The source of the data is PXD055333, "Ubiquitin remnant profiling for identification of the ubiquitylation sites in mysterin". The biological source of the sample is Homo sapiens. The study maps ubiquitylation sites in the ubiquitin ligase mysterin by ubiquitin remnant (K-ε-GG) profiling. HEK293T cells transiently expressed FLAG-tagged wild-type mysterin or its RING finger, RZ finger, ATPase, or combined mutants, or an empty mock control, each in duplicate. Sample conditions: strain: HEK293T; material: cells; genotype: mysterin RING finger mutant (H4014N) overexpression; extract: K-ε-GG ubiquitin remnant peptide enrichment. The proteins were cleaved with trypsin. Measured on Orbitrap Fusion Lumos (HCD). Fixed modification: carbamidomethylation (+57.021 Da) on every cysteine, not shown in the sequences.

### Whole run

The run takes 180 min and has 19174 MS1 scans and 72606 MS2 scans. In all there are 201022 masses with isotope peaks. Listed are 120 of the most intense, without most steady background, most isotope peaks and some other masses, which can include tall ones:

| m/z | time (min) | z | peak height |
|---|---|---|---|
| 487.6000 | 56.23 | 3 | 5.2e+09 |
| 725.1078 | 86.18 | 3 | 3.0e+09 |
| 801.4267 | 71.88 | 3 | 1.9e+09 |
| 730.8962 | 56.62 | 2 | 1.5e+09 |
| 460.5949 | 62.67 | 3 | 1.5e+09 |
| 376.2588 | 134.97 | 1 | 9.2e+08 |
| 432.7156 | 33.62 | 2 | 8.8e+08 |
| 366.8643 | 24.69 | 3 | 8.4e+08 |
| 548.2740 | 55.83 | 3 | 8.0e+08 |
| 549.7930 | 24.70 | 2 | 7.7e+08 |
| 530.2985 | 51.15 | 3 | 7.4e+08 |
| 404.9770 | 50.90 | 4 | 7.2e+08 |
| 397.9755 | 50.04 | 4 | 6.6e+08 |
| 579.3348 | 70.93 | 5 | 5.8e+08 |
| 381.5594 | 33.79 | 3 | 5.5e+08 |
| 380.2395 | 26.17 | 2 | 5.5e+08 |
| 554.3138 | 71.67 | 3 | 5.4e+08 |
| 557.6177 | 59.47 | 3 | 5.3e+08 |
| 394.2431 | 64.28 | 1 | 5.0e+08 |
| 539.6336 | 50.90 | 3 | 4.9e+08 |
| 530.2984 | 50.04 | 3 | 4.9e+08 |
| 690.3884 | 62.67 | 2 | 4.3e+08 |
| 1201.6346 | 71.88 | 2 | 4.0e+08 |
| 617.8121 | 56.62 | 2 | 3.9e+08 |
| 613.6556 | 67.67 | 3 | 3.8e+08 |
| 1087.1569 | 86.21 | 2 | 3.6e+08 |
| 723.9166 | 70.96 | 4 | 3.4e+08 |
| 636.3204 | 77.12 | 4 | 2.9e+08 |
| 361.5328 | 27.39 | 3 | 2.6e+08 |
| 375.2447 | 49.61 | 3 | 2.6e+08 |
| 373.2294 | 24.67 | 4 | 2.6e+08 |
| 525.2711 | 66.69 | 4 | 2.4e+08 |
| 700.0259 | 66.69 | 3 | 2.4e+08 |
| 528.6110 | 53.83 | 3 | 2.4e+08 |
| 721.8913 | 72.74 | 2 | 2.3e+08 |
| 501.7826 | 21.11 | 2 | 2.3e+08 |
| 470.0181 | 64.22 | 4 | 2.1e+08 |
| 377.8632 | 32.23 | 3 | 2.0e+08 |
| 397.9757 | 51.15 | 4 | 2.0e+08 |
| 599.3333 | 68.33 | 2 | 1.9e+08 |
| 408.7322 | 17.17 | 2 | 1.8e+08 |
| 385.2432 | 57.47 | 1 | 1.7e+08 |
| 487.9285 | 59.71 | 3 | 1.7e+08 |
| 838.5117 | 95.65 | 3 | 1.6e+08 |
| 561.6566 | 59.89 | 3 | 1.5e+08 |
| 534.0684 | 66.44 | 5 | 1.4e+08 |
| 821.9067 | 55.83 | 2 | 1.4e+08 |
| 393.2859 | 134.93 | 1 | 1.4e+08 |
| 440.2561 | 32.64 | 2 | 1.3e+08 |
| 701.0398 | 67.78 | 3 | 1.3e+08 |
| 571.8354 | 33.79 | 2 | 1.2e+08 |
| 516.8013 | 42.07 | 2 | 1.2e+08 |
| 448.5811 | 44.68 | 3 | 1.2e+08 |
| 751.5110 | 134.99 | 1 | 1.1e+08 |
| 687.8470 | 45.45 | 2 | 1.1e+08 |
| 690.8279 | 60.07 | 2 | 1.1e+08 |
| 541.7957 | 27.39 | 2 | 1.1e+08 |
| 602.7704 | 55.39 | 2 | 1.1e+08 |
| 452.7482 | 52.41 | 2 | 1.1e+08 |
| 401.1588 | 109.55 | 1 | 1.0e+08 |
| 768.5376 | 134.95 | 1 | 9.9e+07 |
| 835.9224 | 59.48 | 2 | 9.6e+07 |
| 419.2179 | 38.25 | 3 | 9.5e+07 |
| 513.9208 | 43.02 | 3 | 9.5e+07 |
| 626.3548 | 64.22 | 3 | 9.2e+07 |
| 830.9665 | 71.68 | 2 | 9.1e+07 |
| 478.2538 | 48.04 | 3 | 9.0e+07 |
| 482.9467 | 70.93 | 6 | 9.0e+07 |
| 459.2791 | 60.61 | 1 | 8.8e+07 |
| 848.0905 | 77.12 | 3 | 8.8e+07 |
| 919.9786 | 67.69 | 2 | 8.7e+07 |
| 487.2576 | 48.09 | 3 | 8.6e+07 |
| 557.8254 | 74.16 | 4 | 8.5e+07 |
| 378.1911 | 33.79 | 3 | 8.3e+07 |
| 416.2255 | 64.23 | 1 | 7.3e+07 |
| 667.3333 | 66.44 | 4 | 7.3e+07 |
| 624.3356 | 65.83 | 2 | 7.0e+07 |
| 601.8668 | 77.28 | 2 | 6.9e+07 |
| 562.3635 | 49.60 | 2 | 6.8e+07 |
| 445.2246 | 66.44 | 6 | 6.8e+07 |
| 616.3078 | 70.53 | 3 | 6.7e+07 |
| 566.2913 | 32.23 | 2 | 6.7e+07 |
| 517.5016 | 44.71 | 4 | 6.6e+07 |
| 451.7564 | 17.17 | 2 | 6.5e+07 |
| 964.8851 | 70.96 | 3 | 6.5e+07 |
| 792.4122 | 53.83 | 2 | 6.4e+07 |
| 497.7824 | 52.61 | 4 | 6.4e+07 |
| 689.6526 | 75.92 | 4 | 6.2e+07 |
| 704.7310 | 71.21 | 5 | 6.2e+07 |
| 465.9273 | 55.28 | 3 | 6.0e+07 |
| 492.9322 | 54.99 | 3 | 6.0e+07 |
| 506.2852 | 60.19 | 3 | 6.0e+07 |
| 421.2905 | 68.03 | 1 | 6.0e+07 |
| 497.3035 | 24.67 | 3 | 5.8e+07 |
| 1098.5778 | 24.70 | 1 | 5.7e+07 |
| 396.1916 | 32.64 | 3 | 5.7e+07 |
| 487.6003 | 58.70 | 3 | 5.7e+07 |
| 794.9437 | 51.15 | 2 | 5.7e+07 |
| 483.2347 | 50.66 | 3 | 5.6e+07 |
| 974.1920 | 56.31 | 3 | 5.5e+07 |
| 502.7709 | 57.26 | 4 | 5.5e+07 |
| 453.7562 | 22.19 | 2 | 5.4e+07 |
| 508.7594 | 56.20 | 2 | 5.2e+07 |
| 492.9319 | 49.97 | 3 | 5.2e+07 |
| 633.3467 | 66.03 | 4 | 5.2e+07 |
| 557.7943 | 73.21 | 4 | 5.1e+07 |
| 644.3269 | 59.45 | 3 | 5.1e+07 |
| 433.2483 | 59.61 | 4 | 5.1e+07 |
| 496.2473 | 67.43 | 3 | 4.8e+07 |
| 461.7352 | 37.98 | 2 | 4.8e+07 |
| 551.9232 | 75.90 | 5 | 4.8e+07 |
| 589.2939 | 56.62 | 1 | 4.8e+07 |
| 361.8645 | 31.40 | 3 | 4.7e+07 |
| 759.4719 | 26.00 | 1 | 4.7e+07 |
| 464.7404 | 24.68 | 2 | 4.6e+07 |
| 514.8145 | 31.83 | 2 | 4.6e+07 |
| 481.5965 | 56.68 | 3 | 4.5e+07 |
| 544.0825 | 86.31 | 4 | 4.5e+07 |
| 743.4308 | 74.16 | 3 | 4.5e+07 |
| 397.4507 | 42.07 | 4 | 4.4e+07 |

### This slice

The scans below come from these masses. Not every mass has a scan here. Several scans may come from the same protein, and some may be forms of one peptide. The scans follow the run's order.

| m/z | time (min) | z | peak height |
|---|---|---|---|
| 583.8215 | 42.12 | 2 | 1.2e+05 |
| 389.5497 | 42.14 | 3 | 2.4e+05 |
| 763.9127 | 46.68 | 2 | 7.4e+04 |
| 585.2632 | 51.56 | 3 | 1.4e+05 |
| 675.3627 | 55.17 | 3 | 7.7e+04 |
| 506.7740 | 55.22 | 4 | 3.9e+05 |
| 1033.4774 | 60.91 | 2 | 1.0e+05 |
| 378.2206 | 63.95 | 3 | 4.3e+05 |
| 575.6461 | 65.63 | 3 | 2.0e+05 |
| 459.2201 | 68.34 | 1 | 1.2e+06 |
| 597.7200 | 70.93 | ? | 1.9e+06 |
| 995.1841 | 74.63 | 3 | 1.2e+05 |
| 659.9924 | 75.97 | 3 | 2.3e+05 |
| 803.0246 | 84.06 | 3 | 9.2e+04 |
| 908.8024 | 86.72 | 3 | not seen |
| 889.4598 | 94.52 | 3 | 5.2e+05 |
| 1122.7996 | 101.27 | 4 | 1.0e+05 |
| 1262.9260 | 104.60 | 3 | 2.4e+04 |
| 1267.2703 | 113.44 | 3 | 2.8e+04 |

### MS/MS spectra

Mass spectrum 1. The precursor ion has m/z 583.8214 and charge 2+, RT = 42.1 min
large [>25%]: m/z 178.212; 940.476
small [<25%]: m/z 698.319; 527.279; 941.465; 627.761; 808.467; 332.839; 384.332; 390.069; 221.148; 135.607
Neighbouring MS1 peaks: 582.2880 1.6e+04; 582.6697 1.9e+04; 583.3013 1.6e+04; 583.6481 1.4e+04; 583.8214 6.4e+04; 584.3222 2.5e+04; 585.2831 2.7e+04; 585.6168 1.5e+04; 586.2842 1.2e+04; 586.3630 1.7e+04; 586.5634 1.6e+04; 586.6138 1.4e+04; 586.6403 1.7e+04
Best candidate: ILK[+114.0429]YQTMR (prob. 0.90)
Labelled peaks: {"y5": 698.319, "y6 +K[+114.0429]": 940.476, "y7^2 +L": 527.279}

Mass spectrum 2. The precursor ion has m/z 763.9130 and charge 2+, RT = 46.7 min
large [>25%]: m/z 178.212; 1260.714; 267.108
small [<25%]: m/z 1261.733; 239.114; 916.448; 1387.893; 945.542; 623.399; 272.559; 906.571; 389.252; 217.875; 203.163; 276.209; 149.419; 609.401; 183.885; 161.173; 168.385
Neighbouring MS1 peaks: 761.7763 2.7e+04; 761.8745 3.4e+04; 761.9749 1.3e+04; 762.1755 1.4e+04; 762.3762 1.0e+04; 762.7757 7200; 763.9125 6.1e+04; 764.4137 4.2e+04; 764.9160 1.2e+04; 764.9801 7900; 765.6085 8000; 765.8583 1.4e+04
Best candidate: HETLTSLNLEK[+114.0429]K (prob. 0.75) / HETLTSLNLEKK[+114.0429] (prob. 0.15)
Same sequence; the site is what is uncertain.
Labelled peaks (top candidate): {"y2 +K[+114.0429]K": 389.252, "y7": 945.542, "y10 +TLT": 1260.714, "b2 +HE": 267.108, "a2": 239.114}

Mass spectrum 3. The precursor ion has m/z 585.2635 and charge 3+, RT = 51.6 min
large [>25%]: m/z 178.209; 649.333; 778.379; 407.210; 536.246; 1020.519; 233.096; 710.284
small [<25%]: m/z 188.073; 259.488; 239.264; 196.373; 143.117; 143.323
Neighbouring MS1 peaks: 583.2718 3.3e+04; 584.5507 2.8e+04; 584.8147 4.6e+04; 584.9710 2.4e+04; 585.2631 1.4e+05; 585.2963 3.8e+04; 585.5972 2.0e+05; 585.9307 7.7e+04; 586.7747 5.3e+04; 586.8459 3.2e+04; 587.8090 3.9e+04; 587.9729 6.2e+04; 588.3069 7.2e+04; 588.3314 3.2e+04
Best candidate: MEDETQK[+114.0429]ELETMR (prob. 0.90)
Labelled peaks: {"y3 +TMR": 407.210, "y4 +E": 536.246, "y5 +L": 649.333, "y6 +E": 778.379, "y7 +K[+114.0429]": 1020.519, "a2": 233.096}

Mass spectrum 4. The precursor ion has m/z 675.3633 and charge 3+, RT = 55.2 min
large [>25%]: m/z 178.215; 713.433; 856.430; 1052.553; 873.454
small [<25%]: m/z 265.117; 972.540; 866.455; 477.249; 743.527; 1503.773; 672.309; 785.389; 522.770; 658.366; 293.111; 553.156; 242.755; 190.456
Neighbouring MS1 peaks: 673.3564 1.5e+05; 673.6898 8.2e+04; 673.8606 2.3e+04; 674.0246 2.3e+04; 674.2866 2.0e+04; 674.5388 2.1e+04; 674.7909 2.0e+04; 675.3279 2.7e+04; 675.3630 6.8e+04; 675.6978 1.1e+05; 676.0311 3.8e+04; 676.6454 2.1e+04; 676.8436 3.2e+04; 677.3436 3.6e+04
Best candidate: STFQAHLAPVVCPK[+114.0429]QVK (prob. 0.90)
Labelled peaks: {"y5": 713.433, "y6 +C": 873.454, "y7 +V": 972.540, "b6": 672.309, "b7 +L": 785.389, "b8 +A": 856.430, "b9^2 +P": 477.249, "b10 +V": 1052.553}

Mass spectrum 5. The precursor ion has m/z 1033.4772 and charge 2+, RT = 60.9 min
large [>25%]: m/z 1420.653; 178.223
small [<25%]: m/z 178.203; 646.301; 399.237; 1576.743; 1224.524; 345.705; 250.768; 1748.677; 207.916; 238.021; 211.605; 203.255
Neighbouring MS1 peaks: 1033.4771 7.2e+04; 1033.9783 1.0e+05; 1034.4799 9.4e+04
Best candidate: SCK[+114.0429]GVPVSEAECTAMGLR (prob. 0.60)
Labelled peaks: {"y11": 1224.524, "y13 +PV": 1420.653, "y15 +GV": 1576.743, "b5": 646.301, "K[+114.0429]GV internal": 399.237}

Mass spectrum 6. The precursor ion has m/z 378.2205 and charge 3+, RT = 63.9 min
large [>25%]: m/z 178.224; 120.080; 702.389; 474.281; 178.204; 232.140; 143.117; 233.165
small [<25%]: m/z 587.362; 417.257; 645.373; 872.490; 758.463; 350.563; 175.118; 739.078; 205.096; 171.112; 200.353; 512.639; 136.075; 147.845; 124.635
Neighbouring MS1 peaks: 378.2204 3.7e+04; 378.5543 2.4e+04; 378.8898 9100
Best candidate: IFGLDIK[+114.0429]GR (prob. 0.99)
Labelled peaks: {"y1 +R": 175.118, "y2 +G": 232.140, "y3 +K[+114.0429]": 474.281, "y4 +I": 587.362, "y5 +D": 702.389, "y7 +GL": 872.490, "a2": 233.165, "GL-CO internal": 143.117, "GL internal": 171.112, "FG internal": 205.096, "imm. F": 120.080}

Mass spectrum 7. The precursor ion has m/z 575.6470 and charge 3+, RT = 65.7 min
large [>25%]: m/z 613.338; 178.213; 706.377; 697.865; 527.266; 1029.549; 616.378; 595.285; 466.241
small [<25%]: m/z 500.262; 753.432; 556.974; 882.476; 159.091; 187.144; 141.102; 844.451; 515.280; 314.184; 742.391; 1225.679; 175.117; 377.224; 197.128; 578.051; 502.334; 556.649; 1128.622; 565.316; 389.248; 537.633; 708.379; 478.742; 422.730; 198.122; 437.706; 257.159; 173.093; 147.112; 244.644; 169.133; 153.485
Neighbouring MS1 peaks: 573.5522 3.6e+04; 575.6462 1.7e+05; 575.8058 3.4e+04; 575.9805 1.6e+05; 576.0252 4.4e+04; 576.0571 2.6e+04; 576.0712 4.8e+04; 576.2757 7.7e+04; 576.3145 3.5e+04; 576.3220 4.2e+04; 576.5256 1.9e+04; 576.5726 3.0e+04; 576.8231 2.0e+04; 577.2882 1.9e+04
Best candidate: SARNAPGFLKMYK[+114.0429]K (prob. 0.40) / SARNAPGFLK[+114.0429]MYKK (prob. 0.05)
Same sequence; the site is what is uncertain.
Labelled peaks (top candidate): {"y1 +K": 147.112, "y2 +K[+114.0429]": 389.248, "y8": 1128.622, "y9 +P": 1225.679, "y9^2": 613.338, "b5": 500.262}

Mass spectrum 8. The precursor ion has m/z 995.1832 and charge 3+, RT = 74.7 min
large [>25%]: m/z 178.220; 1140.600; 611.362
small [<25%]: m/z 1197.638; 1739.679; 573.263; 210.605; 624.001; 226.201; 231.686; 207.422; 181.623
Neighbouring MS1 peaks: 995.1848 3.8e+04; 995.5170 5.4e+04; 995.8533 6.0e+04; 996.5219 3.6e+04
Best candidate: LLAEYNATQM[+15.9949]KM[+15.9949]K[+114.0429]QRLSQLESQVK (prob. 0.30) / LLAEYNATQM[+15.9949]K[+114.0429]M[+15.9949]KQRLSQLESQVK (prob. 0.25)
Same sequence; the site is what is uncertain.
Labelled peaks (top candidate): {"y18^2": 1140.600, "b19^2": 1197.638}

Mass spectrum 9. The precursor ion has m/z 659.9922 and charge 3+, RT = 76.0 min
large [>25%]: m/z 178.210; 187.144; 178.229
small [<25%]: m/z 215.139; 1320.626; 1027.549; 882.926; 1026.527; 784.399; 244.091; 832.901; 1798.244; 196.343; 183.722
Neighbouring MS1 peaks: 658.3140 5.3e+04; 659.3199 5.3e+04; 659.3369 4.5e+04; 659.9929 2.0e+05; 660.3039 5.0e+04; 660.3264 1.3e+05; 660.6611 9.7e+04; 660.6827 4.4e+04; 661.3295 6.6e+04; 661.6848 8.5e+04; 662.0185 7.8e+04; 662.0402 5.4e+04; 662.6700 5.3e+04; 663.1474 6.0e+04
Best candidate: TIVTNEYMK[+114.0429]DDFFIK (prob. 0.90)
Labelled peaks: {"y6": 784.399, "y7 +K[+114.0429]": 1026.527, "y9 +YM": 1320.626, "y12^2 +TNE": 832.901, "b2 +TI": 215.139, "a2": 187.144, "NE internal": 244.091}

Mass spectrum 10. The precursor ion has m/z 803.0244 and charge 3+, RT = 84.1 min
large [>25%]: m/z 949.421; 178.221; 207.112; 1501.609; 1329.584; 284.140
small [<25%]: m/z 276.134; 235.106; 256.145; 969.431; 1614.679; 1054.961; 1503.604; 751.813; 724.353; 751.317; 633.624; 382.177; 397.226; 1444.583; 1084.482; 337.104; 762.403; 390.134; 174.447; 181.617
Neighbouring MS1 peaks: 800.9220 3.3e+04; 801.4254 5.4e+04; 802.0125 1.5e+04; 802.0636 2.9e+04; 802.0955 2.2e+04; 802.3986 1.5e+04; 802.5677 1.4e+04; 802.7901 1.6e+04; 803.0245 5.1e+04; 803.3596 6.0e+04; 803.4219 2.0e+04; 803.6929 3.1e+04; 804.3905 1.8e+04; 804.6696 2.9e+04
Best candidate: SFFQPWLGDTGSDMNK[+114.0429]FCR (prob. 0.99)
Labelled peaks: {"y4": 724.353, "y6 +MN": 969.431, "y7 +D": 1084.482, "y10 +TGS": 1329.584, "y11 +D": 1444.583, "y12 +G": 1501.609, "y12^2": 751.317, "y13 +L": 1614.679, "y15^2 +PW": 949.421, "b2 +SF": 235.106, "b3 +F": 382.177, "a2": 207.112, "PW-CO internal": 256.145, "FQ internal": 276.134, "PW internal": 284.140, "y12^2 iso1": 751.813}

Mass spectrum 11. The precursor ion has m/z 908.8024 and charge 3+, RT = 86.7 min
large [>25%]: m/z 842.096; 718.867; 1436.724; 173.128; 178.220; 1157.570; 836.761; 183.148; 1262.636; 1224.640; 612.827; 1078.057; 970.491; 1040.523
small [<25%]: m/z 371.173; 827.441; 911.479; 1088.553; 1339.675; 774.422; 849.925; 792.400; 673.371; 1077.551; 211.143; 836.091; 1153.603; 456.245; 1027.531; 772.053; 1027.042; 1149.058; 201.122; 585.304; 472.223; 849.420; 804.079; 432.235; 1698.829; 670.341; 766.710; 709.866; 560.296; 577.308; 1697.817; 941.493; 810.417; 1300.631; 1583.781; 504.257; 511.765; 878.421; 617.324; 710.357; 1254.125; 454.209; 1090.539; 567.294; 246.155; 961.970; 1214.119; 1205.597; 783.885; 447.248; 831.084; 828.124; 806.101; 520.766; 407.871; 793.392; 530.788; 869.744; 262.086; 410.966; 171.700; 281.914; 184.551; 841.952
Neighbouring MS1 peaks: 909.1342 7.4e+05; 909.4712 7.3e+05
Best candidate: not identified

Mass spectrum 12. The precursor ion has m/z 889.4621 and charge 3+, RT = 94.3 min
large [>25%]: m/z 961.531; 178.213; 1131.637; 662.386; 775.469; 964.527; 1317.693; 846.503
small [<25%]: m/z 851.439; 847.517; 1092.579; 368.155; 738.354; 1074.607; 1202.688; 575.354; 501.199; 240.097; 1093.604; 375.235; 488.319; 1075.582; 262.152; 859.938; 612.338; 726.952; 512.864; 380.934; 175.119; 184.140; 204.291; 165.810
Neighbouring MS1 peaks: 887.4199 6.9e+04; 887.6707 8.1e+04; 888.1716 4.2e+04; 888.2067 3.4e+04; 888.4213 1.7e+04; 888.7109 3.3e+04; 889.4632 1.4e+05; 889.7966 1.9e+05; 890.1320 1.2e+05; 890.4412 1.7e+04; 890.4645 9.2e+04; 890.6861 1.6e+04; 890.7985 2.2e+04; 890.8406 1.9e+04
Best candidate: [-17.0265]-QQQQK[+114.0429]IIQEQDAGLDALSSIISR (prob. 0.99)
Labelled peaks: {"y1 +R": 175.119, "y2 +S": 262.152, "y3 +I": 375.235, "y4 +I": 488.319, "y5 +S": 575.354, "y6 +S": 662.386, "y7 +L": 775.469, "y8 +A": 846.503, "y9 +D": 961.531, "y10 +L": 1074.607, "y11 +G": 1131.637, "y12 +A": 1202.688, "y13 +D": 1317.693, "b2 +[-17.0265]-QQ": 240.097, "b3 +Q": 368.155, "b5 +QK[+114.0429]": 738.354, "b6 +I": 851.439, "b7 +I": 964.527, "b8 +Q": 1092.579}

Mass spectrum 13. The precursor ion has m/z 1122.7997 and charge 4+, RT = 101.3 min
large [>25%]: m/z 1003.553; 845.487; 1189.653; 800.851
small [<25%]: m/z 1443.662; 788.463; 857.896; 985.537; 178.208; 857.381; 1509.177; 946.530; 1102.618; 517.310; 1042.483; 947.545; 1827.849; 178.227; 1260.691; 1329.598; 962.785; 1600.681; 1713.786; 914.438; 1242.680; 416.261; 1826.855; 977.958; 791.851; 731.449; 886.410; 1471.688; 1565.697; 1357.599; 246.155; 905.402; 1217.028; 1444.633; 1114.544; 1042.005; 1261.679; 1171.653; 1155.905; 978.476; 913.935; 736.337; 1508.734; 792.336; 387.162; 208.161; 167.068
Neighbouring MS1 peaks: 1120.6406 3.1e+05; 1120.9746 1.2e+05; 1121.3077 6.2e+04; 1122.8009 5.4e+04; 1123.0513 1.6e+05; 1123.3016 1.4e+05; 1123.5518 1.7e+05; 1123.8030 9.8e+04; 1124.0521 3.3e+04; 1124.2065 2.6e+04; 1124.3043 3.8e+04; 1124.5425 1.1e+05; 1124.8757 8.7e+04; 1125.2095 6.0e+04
Best candidate: unknown

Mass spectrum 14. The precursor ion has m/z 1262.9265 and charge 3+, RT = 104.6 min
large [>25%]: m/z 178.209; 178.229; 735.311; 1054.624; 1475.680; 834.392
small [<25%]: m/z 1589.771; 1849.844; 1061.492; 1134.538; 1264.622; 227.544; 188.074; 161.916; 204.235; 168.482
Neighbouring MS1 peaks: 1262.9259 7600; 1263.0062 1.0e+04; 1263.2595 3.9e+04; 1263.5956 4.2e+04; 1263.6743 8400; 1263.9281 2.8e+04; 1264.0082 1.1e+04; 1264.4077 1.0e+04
Best candidate: QK[+114.0429]QMGQEIGNELDEQNEIIDDLANLVENTDEK (prob. 0.60)
Labelled peaks: {"y6": 735.311, "y7 +V": 834.392, "y9 +NL": 1061.492, "y13": 1475.680}

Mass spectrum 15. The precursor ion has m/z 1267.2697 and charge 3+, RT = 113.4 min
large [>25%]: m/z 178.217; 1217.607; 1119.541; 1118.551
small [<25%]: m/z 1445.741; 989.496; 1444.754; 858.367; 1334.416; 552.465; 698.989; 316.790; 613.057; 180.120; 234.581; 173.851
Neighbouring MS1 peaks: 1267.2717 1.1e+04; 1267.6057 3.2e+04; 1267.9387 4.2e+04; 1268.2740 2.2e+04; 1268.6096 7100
Best candidate: QMGQEIGNELDEQNEIIDDLANLVENTDEK[+114.0429]LR (prob. 0.60)
Labelled peaks: {"y7": 989.496, "y8 +E": 1118.551, "y9 +V": 1217.607, "y11 +NL": 1444.754, "b8": 858.367}

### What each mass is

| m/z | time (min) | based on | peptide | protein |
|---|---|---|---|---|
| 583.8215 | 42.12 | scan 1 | ILK[+114.0429]YQTMR | CEP78 |
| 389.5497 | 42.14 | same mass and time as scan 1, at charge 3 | ILK[+114.0429]YQTMR | CEP78 |
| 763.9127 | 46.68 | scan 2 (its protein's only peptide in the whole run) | HETLTSLNLEK[+114.0429]K (site uncertain) | FAM162A (rests on one peptide) |
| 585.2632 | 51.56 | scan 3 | MEDETQK[+114.0429]ELETMR | PITPNB |
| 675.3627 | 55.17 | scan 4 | STFQAHLAPVVCPK[+114.0429]QVK | IMPACT |
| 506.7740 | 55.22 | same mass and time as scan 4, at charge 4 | STFQAHLAPVVCPK[+114.0429]QVK | IMPACT |
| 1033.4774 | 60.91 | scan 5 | SCK[+114.0429]GVPVSEAECTAMGLR (uncertain) | MTARC2 (or a close relative), if the peptide is right |
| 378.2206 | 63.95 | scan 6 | IFGLDIK[+114.0429]GR | MTARC2 |
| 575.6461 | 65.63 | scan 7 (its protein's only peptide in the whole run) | SARNAPGFLKMYK[+114.0429]K (only a guess) | SORBS2, if the peptide is right (rests on one peptide) |
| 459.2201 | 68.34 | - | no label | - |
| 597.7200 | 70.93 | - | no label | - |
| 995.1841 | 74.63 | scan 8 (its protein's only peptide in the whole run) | LLAEYNATQM[+15.9949]KM[+15.9949]K[+114.0429]QRLSQLESQVK (only a guess) | CNGA3, if the peptide is right (rests on one peptide) |
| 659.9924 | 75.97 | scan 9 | TIVTNEYMK[+114.0429]DDFFIK | PITPNB |
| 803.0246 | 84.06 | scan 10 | SFFQPWLGDTGSDMNK[+114.0429]FCR | CEP78 |
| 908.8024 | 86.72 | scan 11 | no label | - |
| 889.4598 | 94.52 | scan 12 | [-17.0265]-QQQQK[+114.0429]IIQEQDAGLDALSSIISR | STX8 |
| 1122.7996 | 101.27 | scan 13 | no label | - |
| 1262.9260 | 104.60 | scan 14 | QK[+114.0429]QMGQEIGNELDEQNEIIDDLANLVENTDEK (uncertain) | STX8, if the peptide is right |
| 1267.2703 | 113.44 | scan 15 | QMGQEIGNELDEQNEIIDDLANLVENTDEK[+114.0429]LR (uncertain) | STX8, if the peptide is right |

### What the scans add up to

- Scans 1 and 10: 2 peptides of Centrosomal protein of 78 kDa (CEP78, Q5JTW2). These scans cover residues 75-93 and 199-206 of its 689 residues.
- Scans 3 and 9: 2 peptides of Phosphatidylinositol transfer protein beta isoform (PITPNB, P48739). These scans cover residues 96-110 and 246-258 of its 271 residues.